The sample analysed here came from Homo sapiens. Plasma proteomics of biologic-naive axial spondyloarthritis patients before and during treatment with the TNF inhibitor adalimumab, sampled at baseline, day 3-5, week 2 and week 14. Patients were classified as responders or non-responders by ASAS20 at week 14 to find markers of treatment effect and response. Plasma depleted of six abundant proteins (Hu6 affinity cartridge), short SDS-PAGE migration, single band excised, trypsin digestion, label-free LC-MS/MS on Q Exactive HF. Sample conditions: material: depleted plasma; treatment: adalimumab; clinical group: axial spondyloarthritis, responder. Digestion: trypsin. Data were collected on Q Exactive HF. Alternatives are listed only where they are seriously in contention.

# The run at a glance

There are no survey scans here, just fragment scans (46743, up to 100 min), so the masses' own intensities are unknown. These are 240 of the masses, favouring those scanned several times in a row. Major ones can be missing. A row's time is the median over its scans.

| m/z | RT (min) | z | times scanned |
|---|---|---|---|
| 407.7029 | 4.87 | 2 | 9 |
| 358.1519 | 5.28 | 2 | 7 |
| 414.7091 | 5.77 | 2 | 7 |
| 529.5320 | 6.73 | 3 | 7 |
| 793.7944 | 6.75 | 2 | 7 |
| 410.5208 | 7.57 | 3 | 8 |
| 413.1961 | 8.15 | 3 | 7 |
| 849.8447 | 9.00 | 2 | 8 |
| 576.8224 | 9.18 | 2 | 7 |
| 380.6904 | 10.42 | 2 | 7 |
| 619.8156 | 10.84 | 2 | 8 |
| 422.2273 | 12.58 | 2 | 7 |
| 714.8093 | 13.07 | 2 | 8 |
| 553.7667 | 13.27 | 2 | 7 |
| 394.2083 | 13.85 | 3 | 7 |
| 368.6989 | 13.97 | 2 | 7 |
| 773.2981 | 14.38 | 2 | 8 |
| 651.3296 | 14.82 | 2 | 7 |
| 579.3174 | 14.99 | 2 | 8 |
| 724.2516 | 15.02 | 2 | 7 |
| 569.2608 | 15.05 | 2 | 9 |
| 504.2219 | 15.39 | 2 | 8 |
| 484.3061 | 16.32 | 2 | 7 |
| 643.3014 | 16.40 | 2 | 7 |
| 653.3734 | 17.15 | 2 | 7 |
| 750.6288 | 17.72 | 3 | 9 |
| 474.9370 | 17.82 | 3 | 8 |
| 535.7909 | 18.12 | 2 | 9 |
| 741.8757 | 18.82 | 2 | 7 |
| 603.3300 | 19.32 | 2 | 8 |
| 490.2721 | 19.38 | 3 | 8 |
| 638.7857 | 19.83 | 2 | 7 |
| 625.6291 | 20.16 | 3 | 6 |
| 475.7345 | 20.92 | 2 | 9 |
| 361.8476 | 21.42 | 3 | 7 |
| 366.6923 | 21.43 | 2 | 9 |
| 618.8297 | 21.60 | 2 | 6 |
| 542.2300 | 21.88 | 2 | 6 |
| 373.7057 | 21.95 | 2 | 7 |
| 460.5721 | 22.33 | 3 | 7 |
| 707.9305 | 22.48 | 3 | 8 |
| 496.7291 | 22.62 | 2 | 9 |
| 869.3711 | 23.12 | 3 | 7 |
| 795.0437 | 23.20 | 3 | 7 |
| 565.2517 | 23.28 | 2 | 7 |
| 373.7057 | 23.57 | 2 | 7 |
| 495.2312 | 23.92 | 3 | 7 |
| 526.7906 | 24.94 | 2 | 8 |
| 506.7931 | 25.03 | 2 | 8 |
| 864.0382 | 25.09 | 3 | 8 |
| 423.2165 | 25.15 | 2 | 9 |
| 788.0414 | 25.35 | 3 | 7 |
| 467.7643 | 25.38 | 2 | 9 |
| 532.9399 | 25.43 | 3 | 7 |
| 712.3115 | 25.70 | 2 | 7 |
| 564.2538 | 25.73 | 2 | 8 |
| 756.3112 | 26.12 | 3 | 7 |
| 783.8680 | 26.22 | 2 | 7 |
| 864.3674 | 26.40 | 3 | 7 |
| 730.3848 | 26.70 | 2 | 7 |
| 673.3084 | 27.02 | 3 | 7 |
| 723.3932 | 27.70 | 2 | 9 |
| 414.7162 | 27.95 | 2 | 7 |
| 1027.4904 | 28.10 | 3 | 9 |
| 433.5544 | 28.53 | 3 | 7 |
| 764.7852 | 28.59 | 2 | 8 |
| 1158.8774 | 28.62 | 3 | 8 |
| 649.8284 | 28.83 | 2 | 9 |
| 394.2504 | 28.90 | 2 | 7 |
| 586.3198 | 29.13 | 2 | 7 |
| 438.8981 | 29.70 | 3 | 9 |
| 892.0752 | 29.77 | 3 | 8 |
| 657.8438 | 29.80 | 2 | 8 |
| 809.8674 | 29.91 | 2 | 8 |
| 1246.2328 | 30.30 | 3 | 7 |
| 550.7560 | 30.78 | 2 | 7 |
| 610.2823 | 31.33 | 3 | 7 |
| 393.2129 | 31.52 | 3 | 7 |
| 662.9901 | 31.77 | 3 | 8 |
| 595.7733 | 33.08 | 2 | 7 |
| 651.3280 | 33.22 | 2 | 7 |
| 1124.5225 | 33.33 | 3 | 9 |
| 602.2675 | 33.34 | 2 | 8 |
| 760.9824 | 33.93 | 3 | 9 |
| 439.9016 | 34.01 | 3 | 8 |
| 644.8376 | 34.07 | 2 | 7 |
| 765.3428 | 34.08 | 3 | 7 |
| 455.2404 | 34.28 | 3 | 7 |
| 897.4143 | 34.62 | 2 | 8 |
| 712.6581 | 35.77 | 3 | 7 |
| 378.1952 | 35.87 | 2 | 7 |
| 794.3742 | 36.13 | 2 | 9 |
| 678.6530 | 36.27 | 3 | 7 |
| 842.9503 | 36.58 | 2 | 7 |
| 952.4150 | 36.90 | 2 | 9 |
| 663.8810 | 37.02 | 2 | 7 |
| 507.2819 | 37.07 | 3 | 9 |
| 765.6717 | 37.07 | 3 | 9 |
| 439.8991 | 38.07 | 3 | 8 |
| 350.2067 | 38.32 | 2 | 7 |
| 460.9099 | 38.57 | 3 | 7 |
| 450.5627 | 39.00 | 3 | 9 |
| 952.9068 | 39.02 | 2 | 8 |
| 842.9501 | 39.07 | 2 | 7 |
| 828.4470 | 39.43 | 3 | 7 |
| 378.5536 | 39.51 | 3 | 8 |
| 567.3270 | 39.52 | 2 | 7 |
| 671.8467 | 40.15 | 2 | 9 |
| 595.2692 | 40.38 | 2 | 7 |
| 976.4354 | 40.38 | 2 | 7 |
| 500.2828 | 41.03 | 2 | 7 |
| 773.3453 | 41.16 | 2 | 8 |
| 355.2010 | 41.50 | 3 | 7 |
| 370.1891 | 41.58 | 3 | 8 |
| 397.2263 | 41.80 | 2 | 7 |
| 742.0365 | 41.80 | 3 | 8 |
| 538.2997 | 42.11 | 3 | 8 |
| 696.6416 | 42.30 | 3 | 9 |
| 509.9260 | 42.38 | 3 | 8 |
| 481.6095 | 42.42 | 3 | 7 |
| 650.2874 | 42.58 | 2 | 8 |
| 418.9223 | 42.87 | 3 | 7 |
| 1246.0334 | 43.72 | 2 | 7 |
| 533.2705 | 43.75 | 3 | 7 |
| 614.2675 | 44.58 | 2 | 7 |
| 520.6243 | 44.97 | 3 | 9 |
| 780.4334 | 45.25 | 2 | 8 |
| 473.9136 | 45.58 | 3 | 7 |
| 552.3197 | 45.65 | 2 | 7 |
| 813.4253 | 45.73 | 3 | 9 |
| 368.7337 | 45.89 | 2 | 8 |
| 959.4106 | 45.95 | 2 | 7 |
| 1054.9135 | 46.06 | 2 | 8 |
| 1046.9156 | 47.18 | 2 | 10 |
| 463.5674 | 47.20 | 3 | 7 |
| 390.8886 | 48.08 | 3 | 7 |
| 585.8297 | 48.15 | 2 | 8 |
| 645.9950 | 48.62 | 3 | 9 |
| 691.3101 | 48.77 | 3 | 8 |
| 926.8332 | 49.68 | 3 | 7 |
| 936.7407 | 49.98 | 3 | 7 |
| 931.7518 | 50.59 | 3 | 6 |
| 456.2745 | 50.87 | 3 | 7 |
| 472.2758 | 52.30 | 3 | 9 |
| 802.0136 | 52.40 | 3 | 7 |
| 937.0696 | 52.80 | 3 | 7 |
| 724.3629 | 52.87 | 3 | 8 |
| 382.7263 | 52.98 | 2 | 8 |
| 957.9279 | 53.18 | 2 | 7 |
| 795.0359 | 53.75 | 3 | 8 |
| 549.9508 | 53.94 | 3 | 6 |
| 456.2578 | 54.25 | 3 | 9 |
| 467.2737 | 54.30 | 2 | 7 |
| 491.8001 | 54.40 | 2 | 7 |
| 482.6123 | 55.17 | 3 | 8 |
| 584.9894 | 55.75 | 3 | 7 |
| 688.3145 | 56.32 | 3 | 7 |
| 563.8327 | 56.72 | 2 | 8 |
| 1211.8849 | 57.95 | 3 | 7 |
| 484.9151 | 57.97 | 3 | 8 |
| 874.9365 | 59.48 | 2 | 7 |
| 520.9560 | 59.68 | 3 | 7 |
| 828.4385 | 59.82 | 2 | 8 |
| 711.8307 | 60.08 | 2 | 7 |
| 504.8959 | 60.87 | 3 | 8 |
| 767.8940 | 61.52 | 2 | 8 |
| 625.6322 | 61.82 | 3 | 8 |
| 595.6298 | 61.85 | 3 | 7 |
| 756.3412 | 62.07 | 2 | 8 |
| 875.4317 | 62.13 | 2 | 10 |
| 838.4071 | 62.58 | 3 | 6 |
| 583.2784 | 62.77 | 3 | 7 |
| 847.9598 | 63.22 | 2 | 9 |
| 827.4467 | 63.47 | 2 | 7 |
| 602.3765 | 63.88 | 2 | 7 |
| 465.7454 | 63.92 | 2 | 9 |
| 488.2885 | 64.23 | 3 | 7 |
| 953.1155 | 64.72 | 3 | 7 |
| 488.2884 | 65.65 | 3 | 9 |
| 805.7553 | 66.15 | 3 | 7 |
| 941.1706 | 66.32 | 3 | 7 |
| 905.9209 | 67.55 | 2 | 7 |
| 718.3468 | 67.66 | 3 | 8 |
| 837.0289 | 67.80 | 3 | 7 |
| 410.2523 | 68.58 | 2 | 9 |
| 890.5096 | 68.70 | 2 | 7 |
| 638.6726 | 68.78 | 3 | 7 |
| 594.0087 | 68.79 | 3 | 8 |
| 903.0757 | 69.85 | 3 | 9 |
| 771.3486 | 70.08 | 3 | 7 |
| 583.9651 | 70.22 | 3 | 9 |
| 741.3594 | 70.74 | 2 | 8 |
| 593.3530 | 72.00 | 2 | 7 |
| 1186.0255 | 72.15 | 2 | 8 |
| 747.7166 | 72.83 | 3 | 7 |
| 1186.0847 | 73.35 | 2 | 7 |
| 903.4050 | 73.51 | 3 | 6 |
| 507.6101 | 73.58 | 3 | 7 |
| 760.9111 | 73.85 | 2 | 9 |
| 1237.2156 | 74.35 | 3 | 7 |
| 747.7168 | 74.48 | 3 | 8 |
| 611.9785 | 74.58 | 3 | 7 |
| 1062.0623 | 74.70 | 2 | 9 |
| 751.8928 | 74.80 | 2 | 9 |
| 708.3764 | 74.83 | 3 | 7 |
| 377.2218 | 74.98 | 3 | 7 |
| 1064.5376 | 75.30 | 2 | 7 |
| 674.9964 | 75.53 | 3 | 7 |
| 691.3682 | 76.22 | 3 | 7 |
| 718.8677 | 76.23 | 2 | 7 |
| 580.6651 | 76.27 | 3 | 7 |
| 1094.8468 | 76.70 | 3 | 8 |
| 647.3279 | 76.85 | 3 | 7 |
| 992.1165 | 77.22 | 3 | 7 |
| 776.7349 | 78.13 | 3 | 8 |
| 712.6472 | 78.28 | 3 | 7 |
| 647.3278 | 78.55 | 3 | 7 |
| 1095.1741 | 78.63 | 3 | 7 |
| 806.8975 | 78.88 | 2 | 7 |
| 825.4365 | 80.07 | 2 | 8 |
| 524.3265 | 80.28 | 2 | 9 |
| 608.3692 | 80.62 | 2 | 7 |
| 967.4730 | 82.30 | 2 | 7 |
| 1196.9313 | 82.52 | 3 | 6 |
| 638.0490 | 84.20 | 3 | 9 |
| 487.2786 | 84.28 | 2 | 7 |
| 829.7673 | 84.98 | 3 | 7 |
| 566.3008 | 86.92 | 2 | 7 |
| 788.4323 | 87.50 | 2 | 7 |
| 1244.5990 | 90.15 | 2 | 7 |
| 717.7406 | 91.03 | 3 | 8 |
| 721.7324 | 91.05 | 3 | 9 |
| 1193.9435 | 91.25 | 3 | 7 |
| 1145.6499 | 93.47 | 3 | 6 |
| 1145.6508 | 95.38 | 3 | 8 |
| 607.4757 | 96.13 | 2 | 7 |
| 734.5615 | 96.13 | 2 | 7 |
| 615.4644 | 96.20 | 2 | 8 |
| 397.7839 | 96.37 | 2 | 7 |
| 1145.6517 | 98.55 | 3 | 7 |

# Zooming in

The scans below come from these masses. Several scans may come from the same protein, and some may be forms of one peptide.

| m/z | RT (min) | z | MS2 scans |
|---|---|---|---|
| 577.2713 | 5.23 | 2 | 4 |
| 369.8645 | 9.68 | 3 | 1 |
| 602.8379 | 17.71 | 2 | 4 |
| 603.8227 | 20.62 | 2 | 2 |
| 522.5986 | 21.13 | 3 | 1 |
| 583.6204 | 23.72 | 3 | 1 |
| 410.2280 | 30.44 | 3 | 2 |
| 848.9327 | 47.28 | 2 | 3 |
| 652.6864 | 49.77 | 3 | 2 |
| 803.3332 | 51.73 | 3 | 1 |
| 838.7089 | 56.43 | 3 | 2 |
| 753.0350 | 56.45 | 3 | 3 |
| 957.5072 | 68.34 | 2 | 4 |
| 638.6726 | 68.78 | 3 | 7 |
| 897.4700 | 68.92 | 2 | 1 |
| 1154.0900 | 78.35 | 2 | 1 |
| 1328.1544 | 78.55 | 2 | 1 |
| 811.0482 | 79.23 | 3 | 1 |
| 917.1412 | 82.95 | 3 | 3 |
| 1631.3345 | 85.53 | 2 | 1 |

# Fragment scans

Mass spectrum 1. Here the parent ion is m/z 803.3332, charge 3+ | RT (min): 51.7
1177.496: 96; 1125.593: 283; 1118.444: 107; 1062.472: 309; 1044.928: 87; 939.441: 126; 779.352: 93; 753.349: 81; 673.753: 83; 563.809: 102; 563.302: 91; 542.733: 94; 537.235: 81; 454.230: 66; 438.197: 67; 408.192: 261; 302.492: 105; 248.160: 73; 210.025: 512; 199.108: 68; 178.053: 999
Likeliest peptide: ATFGC(+57.02)HDGYSLDGPEEIEC(+57.02)TK and a sodium ion in place of a proton (+21.982 Da), position not fixed by the fragments
Est. probability: 40%
Fragment annotation: 1062.472 is y9, 408.192 is y3, 1118.444 is y19++, 1177.496 is y10, 779.352 is y6, 1044.928 is y18++, 673.753 is b12++, 537.235 is y4, 248.160 is y2

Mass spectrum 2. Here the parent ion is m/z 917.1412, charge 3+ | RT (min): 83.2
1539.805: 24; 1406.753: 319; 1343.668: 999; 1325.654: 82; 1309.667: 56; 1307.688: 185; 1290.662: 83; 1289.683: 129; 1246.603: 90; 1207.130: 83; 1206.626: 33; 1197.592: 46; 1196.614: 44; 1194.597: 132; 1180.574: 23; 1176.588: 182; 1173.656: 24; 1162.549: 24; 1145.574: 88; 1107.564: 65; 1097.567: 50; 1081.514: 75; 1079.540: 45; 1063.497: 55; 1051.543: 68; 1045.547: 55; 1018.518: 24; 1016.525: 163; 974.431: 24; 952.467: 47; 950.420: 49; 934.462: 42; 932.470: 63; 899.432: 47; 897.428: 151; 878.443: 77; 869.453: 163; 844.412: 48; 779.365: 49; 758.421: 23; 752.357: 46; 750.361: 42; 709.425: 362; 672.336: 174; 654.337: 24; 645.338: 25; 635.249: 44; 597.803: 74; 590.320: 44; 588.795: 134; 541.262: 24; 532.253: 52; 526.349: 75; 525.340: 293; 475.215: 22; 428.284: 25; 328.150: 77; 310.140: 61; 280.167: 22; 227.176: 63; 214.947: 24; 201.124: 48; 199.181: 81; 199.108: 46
Likeliest peptide: LLEPHC(+57.02)FPLSLVPTEFC(+57.02)PSPPALK
Est. probability: 99%
Fragment annotation: 1343.668 is y12, 709.425 is y7, 1406.753 is b12, 525.340 is y5, 1307.688 is b11, 1176.588 is b10-H2O, 672.336 is y12++, 869.453 is y8, 1016.525 is y9, 897.428 is b7, 588.795 is b10-H2O++, 1194.597 is b10, 1289.683 is b11-H2O, 1246.603 is y11, 1145.574 is y10, 1325.654 is y12-H2O, 199.181 is a2, 328.150 is internal-PTE, 597.803 is b10++, 1107.564 is b9, 227.176 is b2, 310.140 is internal-PTE-H2O, 1309.667 is y23-H2O++, 201.124 is internal-LS, 752.357 is internal-PHC(+57.02)FPL, 1197.592 is y21++, 199.108 is internal-PT, 635.249 is internal-PTEFC(+57.02), 750.361 is b6, 428.284 is y4, 645.338 is b11-H2O++, 654.337 is b11++, 475.215 is internal-PTEF

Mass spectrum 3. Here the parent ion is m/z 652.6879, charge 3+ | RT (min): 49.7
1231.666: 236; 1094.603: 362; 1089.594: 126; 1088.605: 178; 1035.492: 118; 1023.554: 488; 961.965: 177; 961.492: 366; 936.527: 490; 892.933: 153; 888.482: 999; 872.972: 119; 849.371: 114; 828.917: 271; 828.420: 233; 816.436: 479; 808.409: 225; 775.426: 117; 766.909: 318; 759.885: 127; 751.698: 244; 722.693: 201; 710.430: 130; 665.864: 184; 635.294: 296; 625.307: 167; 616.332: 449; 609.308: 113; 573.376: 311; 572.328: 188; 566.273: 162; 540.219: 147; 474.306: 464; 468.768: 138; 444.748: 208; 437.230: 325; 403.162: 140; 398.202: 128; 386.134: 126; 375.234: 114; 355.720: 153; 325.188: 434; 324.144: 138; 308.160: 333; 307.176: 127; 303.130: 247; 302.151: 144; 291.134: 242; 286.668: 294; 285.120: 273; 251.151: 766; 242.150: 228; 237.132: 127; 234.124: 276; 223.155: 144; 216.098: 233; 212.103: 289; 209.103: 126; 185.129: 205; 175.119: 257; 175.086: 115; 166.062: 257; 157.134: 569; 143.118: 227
Likeliest peptide: NPLVW(+15.99)VHASPEHVVVTR
Est. probability: 90%
Fragment annotation: 936.527 is y8, 1023.554 is y9, 816.436 is y14++, 474.306 is y4, 616.332 is y11++, 325.188 is b3, 1094.603 is y10, 308.160 is b3-NH3, 766.909 is y13++, 573.376 is y5, 212.103 is b2, 175.119 is y1, 1231.666 is y11, 665.864 is y12++, 355.720 is y6++, 468.768 is y8++, 710.430 is y6, 307.176 is b3-H2O, 872.972 is y15++, 375.234 is y3, 609.308 is b5-NH3

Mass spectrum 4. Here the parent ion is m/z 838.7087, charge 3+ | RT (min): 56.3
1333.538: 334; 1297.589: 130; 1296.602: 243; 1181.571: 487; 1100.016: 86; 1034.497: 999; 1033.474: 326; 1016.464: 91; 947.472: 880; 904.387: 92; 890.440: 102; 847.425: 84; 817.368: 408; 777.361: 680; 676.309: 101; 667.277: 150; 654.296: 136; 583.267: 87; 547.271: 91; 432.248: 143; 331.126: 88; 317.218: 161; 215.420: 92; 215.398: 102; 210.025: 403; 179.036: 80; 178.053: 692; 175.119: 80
Likeliest peptide: M(+15.99)GIQHAYSENADFSGLTEDN(+0.98)GLK
Est. probability: 98%
Fragment annotation: 1034.497 is y10, 947.472 is y9, 777.361 is y7, 1181.571 is y11, 817.368 is b7, 1333.538 is b12, 1296.602 is y12, 317.218 is y3, 667.277 is b12++, 432.248 is y4, 654.296 is b6, 890.440 is y8, 676.309 is y6, 904.387 is b8, 547.271 is y5, 331.126 is internal-SEN, 583.267 is b5

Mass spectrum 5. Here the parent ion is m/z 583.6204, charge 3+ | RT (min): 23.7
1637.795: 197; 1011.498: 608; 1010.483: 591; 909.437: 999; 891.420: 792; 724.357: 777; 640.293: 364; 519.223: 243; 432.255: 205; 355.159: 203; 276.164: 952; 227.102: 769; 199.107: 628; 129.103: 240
Likeliest peptide: PEQGVEVTGQYEREK
Est. probability: 99%
Fragment annotation: 909.437 is y7, 891.420 is y7-H2O, 724.357 is y5, 227.102 is b2, 199.107 is a2, 1010.483 is y8, 640.293 is b6, 129.103 is y1-H2O, 432.255 is y3, 355.159 is b3

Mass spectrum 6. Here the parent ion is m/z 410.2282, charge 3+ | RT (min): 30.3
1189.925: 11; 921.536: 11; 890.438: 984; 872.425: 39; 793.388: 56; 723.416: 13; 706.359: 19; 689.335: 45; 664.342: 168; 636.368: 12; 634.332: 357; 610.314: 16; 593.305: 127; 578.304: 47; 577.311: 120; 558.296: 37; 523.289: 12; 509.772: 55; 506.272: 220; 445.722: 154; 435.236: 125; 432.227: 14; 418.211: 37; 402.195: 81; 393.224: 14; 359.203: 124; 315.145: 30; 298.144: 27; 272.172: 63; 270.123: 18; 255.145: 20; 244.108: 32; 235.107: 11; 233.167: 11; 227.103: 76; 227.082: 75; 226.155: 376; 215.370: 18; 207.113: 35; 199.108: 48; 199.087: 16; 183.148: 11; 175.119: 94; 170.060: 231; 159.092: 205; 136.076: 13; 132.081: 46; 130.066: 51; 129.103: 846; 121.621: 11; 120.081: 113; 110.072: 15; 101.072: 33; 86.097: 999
Likeliest peptide: IPKPEASFSPR
Est. probability: 99%
Fragment annotation: 86.097 is immonium L/I, 890.438 is y8, 226.155 is internal-PK, 506.272 is y4, 664.342 is y6, 445.722 is y8++, 593.305 is y5, 359.203 is y3, 120.081 is immonium F, 175.119 is y1, 227.103 is internal-PE, 272.172 is y2, 793.388 is y7, 509.772 is y9++, 199.108 is internal-PE-CO, 872.425 is y8-H2O, 558.296 is y10++, 207.113 is internal-SF-CO, 255.145 is y2-NH3, 523.289 is internal-PKPEA, 636.368 is b6, 235.107 is internal-SF, 183.148 is a2

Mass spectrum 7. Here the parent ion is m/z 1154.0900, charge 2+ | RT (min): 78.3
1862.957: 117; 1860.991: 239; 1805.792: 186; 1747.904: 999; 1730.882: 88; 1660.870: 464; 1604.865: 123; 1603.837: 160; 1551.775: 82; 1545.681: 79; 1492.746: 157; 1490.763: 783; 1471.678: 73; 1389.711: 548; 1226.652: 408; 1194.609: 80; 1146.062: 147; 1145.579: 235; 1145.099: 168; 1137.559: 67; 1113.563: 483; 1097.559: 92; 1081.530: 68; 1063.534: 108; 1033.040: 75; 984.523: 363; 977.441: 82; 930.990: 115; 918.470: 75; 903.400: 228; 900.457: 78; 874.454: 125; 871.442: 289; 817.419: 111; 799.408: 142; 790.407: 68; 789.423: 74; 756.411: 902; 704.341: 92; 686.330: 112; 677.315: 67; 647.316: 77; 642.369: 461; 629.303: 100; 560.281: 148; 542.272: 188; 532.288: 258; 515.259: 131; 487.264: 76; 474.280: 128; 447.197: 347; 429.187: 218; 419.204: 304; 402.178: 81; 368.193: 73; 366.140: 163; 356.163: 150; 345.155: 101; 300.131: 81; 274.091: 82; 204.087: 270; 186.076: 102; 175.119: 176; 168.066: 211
Likeliest peptide: no confident match

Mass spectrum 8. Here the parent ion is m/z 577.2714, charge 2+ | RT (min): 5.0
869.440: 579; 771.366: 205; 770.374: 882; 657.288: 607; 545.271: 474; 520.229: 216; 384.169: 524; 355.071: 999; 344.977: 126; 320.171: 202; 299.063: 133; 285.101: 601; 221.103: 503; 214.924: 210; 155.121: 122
Likeliest peptide: M(+15.99)HVLHC(+57.02)QGR
Est. probability: 99%
Fragment annotation: 770.374 is y6, 657.288 is y5, 285.101 is b2, 869.440 is y7, 384.169 is b3, 221.103 is b2-CH4SO, 545.271 is parent-CH4SO++, 520.229 is y4, 320.171 is b3-CH4SO

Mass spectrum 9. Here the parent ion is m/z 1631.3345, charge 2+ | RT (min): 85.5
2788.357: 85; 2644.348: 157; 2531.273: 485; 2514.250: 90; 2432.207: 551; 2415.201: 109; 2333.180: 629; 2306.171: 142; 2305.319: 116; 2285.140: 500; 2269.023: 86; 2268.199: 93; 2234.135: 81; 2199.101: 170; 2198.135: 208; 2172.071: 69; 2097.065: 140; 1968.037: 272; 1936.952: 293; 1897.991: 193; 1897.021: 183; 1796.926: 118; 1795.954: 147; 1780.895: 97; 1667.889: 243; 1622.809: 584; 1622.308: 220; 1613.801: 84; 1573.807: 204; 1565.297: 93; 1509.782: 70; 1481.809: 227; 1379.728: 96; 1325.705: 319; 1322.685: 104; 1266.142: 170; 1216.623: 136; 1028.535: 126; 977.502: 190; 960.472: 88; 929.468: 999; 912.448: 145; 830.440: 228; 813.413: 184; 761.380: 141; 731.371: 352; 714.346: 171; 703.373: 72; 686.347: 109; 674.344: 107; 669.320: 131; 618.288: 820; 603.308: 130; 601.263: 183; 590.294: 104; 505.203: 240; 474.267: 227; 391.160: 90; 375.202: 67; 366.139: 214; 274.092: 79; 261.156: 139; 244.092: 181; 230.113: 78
Likeliest peptide: DQFNLIVFSTEATQWRPSLVPASAENVNK
Est. probability: 99%
Fragment annotation: 929.468 is y9, 618.288 is b5, 2333.180 is b20, 1622.809 is parent-NH3++, 2432.207 is y22, 2285.140 is y21, 2531.273 is y23, 731.371 is b6, 1325.705 is y13, 1936.952 is b16, 1968.037 is y18, 1667.889 is y15, 505.203 is b4, 830.440 is b7, 474.267 is y4, 1481.809 is y14, 1622.308 is parent-H2O++, 2198.135 is y20, 1573.807 is y28++, 977.502 is b8, 813.413 is b7-NH3, 601.263 is b5-NH3, 1897.021 is y17, 244.092 is b2, 714.346 is b6-NH3, 1266.142 is y23++, 2644.348 is y24, 1795.954 is y16, 912.448 is y9-NH3, 761.380 is y7, 2097.065 is y19, 261.156 is y2, 1216.623 is y22++, 603.308 is y5, 1028.535 is y10, 2415.201 is y22-NH3, 674.344 is y6, 590.294 is a5, 1322.685 is y24++, 1565.297 is y28-NH3++, 2514.250 is y23-NH3, 391.160 is b3, 960.472 is b8-NH3, 2788.357 is b25, 2234.135 is b19, 230.113 is internal-TQ, 703.373 is a6, 1509.782 is y27++, 375.202 is internal-FNL

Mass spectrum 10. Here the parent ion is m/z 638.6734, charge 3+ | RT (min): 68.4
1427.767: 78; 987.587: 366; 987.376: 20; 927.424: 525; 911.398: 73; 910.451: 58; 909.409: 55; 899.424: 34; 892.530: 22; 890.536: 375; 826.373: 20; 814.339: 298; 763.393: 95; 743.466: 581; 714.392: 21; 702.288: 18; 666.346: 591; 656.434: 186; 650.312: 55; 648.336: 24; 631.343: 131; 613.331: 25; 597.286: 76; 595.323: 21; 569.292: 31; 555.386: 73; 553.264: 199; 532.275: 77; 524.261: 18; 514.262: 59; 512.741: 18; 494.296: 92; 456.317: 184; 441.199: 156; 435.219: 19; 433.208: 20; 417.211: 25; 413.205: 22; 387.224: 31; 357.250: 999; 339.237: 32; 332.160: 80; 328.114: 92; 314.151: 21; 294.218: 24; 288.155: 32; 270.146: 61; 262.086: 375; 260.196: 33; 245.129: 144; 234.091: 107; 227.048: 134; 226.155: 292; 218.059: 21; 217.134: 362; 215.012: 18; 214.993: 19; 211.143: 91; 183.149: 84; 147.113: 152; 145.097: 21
Likeliest peptide: TC(+57.02)PKPDDLPFSTVVPLK
Est. probability: 99%
Fragment annotation: 357.250 is y3, 666.346 is internal-PKPDDL, 743.466 is y7, 927.424 is b8, 262.086 is b2, 890.536 is y8, 987.587 is y9, 217.134 is internal-PF-CO, 814.339 is b7, 226.155 is internal-PK, 553.264 is internal-PKPDD, 656.434 is y6, 456.317 is y4, 441.199 is internal-PDDL, 147.113 is y1, 245.129 is internal-PF, 631.343 is internal-PFSTVV, 234.091 is a2, 494.296 is y9++, 328.114 is internal-PDD, 211.143 is internal-LP, 183.149 is internal-LP-CO, 332.160 is internal-PFS, 1427.767 is y13, 532.275 is internal-PFSTV, 555.386 is y5, 270.146 is internal-STV-H2O, 909.409 is b8-H2O, 899.424 is a8, 260.196 is y2, 288.155 is internal-STV, 339.237 is y3-H2O, 387.224 is internal-STVV, 314.151 is internal-PFS-H2O, 714.392 is y13++, 433.208 is internal-PFST, 512.741 is b9++

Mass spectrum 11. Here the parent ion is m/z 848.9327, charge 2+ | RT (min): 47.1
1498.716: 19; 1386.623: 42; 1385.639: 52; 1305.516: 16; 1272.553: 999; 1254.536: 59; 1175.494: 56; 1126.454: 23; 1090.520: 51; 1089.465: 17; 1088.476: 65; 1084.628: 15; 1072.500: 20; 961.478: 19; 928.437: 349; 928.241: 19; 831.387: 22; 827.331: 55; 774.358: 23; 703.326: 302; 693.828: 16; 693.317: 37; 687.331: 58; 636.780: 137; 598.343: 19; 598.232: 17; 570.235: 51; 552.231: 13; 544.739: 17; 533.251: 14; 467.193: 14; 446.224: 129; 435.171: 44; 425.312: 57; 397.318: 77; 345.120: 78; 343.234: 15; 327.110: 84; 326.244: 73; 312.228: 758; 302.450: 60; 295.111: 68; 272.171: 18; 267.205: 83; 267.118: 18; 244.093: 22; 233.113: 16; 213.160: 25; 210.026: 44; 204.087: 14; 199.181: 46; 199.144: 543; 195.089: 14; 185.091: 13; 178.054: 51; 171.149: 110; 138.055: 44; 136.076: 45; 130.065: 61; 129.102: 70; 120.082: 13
Likeliest peptide: VVIIPPHDDC(+57.02)TPRR with a sodium ion in place of a proton (+21.982 Da) (unlocalised)
Est. probability: 40%
Fragment annotation: 1272.553 is y10, 312.228 is b3, 199.144 is b2, 636.780 is y10++, 171.149 is a2, 397.318 is a4, 326.244 is internal-VII, 1254.536 is y10-H2O, 425.312 is b4, 1175.494 is y9, 1385.639 is y11, 693.317 is y11++, 213.160 is internal-VI, 1498.716 is y12

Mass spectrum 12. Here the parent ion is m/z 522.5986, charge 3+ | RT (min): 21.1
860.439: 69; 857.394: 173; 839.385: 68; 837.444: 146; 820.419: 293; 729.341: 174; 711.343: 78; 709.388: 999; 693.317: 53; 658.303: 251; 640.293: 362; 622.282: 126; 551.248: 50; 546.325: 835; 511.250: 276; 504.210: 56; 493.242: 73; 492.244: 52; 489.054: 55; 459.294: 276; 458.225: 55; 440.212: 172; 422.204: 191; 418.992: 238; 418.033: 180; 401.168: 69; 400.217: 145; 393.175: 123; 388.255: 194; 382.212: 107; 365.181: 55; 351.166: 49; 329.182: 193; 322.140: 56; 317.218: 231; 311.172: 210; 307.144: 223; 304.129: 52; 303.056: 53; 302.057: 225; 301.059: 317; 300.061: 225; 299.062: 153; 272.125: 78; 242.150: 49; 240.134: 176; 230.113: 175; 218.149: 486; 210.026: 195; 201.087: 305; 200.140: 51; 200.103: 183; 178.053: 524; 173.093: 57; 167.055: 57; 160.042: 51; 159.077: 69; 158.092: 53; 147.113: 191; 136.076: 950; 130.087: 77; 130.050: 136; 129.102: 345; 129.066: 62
Likeliest peptide: EKAEAQ(+0.98)AQYSAAVAK
Est. probability: 99%
Fragment annotation: 709.388 is y7, 136.076 is immonium Y, 546.325 is y6, 218.149 is y2, 640.293 is b6-H2O, 129.102 is y1-H2O, 201.087 is internal-AE, 820.419 is y8-NH3, 459.294 is y5, 511.250 is b5-H2O, 658.303 is b6, 317.218 is y3, 311.172 is b3-H2O, 388.255 is y4, 329.182 is b3, 147.113 is y1, 200.103 is internal-AQ, 240.134 is b2-H2O, 230.113 is internal-SAA, 729.341 is b7, 857.394 is b8, 440.212 is b4-H2O, 837.444 is y8, 400.217 is internal-KAEA, 393.175 is internal-YSAA, 272.125 is internal-AEA, 130.087 is y1-NH3, 159.077 is internal-SA, 401.168 is internal-AEAQ(+0.98), 839.385 is b8-H2O, 173.093 is internal-AE-CO, 322.140 is internal-YSA, 458.225 is b4, 304.129 is internal-YSA-H2O, 200.140 is y2-H2O, 242.150 is internal-AAV

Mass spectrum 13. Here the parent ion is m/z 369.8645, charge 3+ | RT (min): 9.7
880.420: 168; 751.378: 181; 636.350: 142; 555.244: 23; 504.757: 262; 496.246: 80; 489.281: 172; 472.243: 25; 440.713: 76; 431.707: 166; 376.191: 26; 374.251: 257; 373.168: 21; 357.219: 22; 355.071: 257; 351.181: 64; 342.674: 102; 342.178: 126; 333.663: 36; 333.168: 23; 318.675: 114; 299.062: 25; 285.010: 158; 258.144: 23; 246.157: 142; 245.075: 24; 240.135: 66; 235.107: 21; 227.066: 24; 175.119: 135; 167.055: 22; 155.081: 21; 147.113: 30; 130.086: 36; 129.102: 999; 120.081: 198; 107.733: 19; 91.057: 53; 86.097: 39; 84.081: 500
Likeliest peptide: VKEN(+0.98)FDKAR
Est. probability: 99%
Fragment annotation: 84.081 is immonium K-NH3, 504.757 is y8++, 374.251 is y3, 120.081 is immonium F, 751.378 is y6, 489.281 is y4, 880.420 is y7, 431.707 is y7-H2O++, 636.350 is y5, 246.157 is y2, 175.119 is y1, 318.675 is y5++, 496.246 is y8-NH3++, 440.713 is y7++, 240.135 is internal-KE-H2O, 376.191 is y6++, 472.243 is b4, 227.066 is internal-EN(+0.98)-H2O, 245.075 is internal-EN(+0.98), 258.144 is internal-KE, 357.219 is b3

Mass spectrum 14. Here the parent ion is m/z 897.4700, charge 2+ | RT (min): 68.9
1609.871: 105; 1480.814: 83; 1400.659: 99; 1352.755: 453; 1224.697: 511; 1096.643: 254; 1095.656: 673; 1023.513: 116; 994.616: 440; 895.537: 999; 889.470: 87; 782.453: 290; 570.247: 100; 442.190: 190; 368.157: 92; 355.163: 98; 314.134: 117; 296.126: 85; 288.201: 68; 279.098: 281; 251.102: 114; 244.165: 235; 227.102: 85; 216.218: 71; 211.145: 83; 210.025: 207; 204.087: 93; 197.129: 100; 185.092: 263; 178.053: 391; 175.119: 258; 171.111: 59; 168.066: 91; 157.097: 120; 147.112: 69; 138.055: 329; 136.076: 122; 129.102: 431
Likeliest peptide: SPEQQETVLD(-18.01)GNLIIR
Est. probability: 80%
Fragment annotation: 895.537 is y8, 1095.656 is y10, 1224.697 is y11, 1352.755 is y12, 994.616 is y9, 782.453 is y7, 185.092 is b2, 175.119 is y1, 442.190 is b4, 157.097 is a2, 314.134 is b3, 1609.871 is y14, 570.247 is b5, 355.163 is internal-PEQ, 296.126 is b3-H2O, 227.102 is internal-PE, 1480.814 is y13, 288.201 is y2

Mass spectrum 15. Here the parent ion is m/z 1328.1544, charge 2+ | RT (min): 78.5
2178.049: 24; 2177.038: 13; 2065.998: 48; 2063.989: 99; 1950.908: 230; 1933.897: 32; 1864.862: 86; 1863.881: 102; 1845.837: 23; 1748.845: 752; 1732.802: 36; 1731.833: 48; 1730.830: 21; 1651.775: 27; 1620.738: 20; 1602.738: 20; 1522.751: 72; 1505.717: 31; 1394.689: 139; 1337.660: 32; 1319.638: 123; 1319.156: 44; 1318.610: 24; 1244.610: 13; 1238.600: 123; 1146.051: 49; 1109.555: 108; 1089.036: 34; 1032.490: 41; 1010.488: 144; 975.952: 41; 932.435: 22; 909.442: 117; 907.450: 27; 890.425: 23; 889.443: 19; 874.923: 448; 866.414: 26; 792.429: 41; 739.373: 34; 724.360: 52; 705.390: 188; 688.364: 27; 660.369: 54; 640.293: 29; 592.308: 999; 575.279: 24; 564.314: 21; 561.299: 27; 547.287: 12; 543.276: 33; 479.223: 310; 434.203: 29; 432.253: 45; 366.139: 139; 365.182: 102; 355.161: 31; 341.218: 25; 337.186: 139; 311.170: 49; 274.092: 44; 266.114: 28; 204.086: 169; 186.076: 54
Against scan 5, this peptide measures about 906.45 Da heavier. Recurring here: that scan's y3, y5, y7 and y8.
Likeliest peptide: (-17.03)-QGPVNLLSDPEQGVEVTGQYEREK
Est. probability: 99%
Fragment annotation: 592.308 is b6, 1748.845 is y15, 874.923 is y15++, 479.223 is b5, 1950.908 is y17, 705.390 is b7, 1010.488 is y8, 337.186 is a4, 1394.689 is y12, 1319.638 is parent-NH3++, 1238.600 is y10, 909.442 is y7, 1109.555 is y9, 365.182 is b4, 1863.881 is y16, 2063.989 is y18, 1522.751 is y13, 724.360 is y5, 1146.051 is y20++, 311.170 is internal-PVN, 1731.833 is y15-NH3, 432.253 is y3, 1319.156 is parent-H2O++, 1032.490 is y18++, 975.952 is y17++, 792.429 is b8, 1089.036 is y19++, 1337.660 is y11, 1933.897 is y17-NH3, 355.161 is internal-PEQ, 1505.717 is y13-NH3, 640.293 is internal-PEQGVE, 266.114 is b3, 561.299 is y4, 907.450 is b9, 688.364 is b7-NH3, 1651.775 is y14, 866.414 is y15-NH3++, 341.218 is internal-NLL, 1318.610 is b13, 2178.049 is y19 M+1, 575.279 is b6-NH3, 890.425 is b9-NH3, 1845.837 is y16-H2O, 932.435 is y16++, 1730.830 is y15-H2O, 564.314 is a6, 889.443 is b9-H2O, 2177.038 is y19

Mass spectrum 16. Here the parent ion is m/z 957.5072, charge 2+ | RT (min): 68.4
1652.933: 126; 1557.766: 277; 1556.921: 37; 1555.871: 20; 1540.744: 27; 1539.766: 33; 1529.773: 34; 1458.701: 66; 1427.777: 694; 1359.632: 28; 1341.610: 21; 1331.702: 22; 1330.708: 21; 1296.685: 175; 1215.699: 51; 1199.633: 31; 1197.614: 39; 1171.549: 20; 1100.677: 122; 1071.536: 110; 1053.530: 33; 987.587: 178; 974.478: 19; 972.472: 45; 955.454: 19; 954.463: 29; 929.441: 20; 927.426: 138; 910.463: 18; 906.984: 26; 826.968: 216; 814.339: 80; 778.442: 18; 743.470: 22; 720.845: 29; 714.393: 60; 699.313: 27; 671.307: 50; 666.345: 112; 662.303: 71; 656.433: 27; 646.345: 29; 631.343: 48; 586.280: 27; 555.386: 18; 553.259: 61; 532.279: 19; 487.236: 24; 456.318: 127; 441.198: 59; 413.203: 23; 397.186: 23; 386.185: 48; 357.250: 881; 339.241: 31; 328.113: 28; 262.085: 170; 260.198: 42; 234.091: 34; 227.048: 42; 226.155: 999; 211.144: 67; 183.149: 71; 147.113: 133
Same neutral mass as scan 10, at another charge and at about the same time. Shared peaks include that scan's y3, y4, y5, y6, y7, y9, y13 and y13++.
Likeliest peptide: TC(+57.02)PKPDDLPFSTVVPLK
Est. probability: 99%
Fragment annotation: 226.155 is internal-PK, 357.250 is y3, 1427.777 is y13, 1557.766 is b14, 826.968 is y15++, 987.587 is y9, 262.085 is b2, 927.426 is b8, 147.113 is y1, 456.318 is y4, 1652.933 is y15, 1100.677 is y10, 666.345 is internal-PKPDDL, 814.339 is b7, 183.149 is internal-LP-CO, 211.144 is internal-LP, 1458.701 is b13, 553.259 is internal-PKPDD, 714.393 is y13++, 441.198 is internal-PDDL, 1215.699 is y11, 671.307 is b12-H2O++, 631.343 is internal-PFSTVV, 386.185 is internal-C(+57.02)PK, 260.198 is y2, 234.091 is a2, 1529.773 is a14, 1539.766 is b14-H2O, 339.241 is y3-H2O, 720.845 is b13-H2O++, 1359.632 is b12, 328.113 is internal-PDD, 656.433 is y6, 1540.744 is b14-NH3, 586.280 is b10++, 699.313 is b6, 906.984 is y16++, 487.236 is b4, 743.470 is y7, 1331.702 is y12 M+1, 1341.610 is b12-H2O, 1330.708 is y12, 1555.871 is y14, 1171.549 is b10, 532.279 is internal-PFSTV, 778.442 is y14++, 555.386 is y5

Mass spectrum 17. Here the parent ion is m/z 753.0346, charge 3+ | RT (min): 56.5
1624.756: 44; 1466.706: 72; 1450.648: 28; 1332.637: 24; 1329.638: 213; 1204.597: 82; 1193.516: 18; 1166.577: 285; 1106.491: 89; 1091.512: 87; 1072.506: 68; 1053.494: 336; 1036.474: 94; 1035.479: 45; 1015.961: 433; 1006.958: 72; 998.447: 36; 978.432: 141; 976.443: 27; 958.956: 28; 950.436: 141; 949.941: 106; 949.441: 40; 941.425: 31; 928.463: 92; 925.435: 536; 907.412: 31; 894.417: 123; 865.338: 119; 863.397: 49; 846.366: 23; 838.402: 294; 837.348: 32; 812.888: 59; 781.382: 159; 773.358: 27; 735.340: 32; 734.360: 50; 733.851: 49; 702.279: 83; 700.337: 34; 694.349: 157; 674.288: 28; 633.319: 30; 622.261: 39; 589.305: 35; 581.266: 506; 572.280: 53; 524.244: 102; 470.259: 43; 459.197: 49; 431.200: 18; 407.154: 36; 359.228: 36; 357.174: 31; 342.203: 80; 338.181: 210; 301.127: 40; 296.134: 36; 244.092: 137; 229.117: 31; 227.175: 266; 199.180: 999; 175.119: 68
Likeliest peptide: LIDQYGTHYLQSGSLGGEYR
Est. probability: 99%
Fragment annotation: 199.180 is a2, 925.435 is y9, 581.266 is y5, 1015.961 is y18++, 1053.494 is y10, 838.402 is y8, 1166.577 is y11, 227.175 is b2, 1329.638 is y12, 338.181 is y2, 781.382 is y7, 694.349 is y6, 950.436 is y17-NH3++ M+1, 244.092 is internal-DQ, 894.417 is y16++, 949.941 is y17-NH3++, 524.244 is y4, 1036.474 is y10-NH3, 1091.512 is b9, 1204.597 is b10, 342.203 is b3, 1006.958 is y18-H2O++, 1466.706 is y13, 175.119 is y1, 1072.506 is y19++, 812.888 is y15++, 734.360 is y13++ M+1, 459.197 is internal-YGTH, 733.851 is y13++, 1035.479 is y10-H2O, 1624.756 is y15, 470.259 is b4, 949.441 is y17-H2O++, 301.127 is internal-HY, 407.154 is internal-DQY, 296.134 is internal-GTH, 357.174 is internal-IDQ, 229.117 is internal-ID, 633.319 is b5

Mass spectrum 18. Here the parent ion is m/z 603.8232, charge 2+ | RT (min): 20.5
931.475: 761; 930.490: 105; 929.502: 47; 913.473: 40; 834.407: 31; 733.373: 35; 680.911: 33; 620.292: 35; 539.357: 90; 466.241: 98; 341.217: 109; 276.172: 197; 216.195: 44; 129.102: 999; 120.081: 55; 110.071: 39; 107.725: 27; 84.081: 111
Likeliest peptide: FKPTLSQ(+0.98)QQ(+0.98)K
Est. probability: 40%
Competing matches: FKPTLSQQ(+0.98)Q(+0.98)K (35%); FKPTLSQ(+0.98)Q(+0.98)QK (25%)
Fragment annotation, assuming the first: 129.102 is y1-H2O, 931.475 is b8, 276.172 is b2, 84.081 is immonium K-NH3, 466.241 is b8++, 120.081 is immonium F, 913.473 is b8-H2O, 620.292 is y5, 733.373 is y6, 834.407 is y7

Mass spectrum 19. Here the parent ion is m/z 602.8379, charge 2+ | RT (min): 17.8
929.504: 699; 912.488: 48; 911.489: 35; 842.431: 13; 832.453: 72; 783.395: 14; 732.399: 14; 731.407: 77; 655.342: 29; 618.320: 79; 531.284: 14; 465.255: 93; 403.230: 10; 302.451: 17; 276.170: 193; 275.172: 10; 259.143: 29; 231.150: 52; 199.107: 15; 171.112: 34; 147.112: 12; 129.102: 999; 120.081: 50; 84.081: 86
Likeliest peptide: FKPTLSQQQK
Est. probability: 99%
Fragment annotation: 129.102 is y1-H2O, 929.504 is y8, 276.170 is b2, 465.255 is y8++, 84.081 is immonium K-NH3, 618.320 is y5, 731.407 is y6, 832.453 is y7, 120.081 is immonium F, 912.488 is b8-H2O, 911.489 is y8-H2O, 171.112 is internal-PT-CO, 655.342 is internal-PTLSQQ, 259.143 is b2-NH3, 199.107 is internal-PT, 531.284 is y4, 147.112 is y1, 275.172 is y2, 403.230 is y3

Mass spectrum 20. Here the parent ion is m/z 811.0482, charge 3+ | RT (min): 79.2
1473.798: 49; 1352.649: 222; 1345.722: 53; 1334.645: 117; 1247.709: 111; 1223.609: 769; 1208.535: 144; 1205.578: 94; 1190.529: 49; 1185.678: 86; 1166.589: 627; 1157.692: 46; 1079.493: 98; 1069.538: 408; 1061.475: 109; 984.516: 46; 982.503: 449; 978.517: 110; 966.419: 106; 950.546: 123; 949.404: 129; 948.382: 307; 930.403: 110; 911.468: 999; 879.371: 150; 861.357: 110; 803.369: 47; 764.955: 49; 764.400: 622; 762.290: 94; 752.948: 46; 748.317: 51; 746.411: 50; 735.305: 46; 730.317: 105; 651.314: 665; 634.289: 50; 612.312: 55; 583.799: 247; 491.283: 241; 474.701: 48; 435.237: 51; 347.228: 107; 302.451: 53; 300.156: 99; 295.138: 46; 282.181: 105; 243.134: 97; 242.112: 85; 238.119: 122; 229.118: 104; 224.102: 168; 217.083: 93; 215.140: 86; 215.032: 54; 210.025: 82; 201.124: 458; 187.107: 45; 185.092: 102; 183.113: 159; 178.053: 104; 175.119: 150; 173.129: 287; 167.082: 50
Likeliest peptide: VTVSC(+57.02)SGGMSLEGPSAFLC(+57.02)GSSLK
Est. probability: 99%
Fragment annotation: 911.468 is y8, 1223.609 is y12, 651.314 is y6, 1166.589 is y11, 764.400 is y7, 201.124 is b2, 982.503 is y9, 1069.538 is y10, 173.129 is a2, 583.799 is y11++, 491.283 is y5, 1352.649 is y13, 224.102 is internal-GPS-H2O, 183.113 is b2-H2O, 879.371 is b9, 1208.535 is b12, 1334.645 is y13-H2O, 861.357 is b9-H2O, 1061.475 is b11-H2O, 347.228 is y3, 282.181 is b3-H2O, 730.317 is b8-H2O, 185.092 is internal-PS, 300.156 is internal-LEG, 1079.493 is b11, 243.134 is internal-LE, 215.140 is internal-LE-CO, 242.112 is internal-GPS, 612.312 is y12++, 167.082 is internal-PS-H2O, 634.289 is b6, 1190.529 is b12-H2O, 187.107 is internal-VS

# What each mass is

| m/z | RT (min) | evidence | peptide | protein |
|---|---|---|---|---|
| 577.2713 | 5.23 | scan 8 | M(+15.99)HVLHC(+57.02)QGR | C7 |
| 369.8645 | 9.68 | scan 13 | VKEN(+0.98)FDKAR | RBP4 |
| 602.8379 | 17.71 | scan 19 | FKPTLSQQQK | ITIH4 |
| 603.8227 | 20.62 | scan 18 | FKPTLSQ(+0.98)QQ(+0.98)K (site uncertain) | ITIH4 |
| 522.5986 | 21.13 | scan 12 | EKAEAQ(+0.98)AQYSAAVAK | ITIH4 |
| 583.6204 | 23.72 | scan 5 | PEQGVEVTGQYEREK | ITIH4 |
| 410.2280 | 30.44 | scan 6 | IPKPEASFSPR | ITIH4 |
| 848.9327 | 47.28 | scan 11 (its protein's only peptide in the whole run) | VVIIPPHDDC(+57.02)TPRR with a sodium ion in place of a proton (+21.982 Da); the site is not settled (only a guess) | SIPA1L1, if the peptide is right (rests on one peptide) |
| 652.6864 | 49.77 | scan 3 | NPLVW(+15.99)VHASPEHVVVTR | ITIH4 |
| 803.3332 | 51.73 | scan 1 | ATFGC(+57.02)HDGYSLDGPEEIEC(+57.02)TK plus a sodium ion in place of a proton (+21.982 Da), site not determined (only a guess) | APOH, if the peptide is right |
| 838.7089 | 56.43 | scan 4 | M(+15.99)GIQHAYSENADFSGLTEDN(+0.98)GLK | SERPINA7 |
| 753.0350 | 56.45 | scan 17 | LIDQYGTHYLQSGSLGGEYR | C7 |
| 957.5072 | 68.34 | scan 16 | TC(+57.02)PKPDDLPFSTVVPLK | APOH |
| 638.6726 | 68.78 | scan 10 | TC(+57.02)PKPDDLPFSTVVPLK | APOH |
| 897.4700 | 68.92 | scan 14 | SPEQQETVLD(-18.01)GNLIIR (uncertain) | ITIH4, if the peptide is right |
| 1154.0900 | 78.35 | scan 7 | unlabelled | - |
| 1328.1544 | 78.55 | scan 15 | (-17.03)-QGPVNLLSDPEQGVEVTGQYEREK | ITIH4 |
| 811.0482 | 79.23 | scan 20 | VTVSC(+57.02)SGGMSLEGPSAFLC(+57.02)GSSLK | C7 |
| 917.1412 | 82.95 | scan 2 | LLEPHC(+57.02)FPLSLVPTEFC(+57.02)PSPPALK | C7 |
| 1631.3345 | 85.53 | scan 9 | DQFNLIVFSTEATQWRPSLVPASAENVNK | ITIH4 |

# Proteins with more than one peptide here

- Scans 2, 8, 17 and 20: 4 peptides of Complement component C7 (C7, P10643). These scans cover residues 295-314, 555-578, 655-678 and 745-753 of its 843 residues.
- Scans 3, 5, 6, 9, 12, 15, 18 and 19: 7 peptides of Inter-alpha-trypsin inhibitor heavy chain H4 (ITIH4, Q14624). These scans cover residues 97-111, 215-224, 308-336, 634-644, 754-777 and 789-805 of its 930 residues. Scan 14 may belong here too.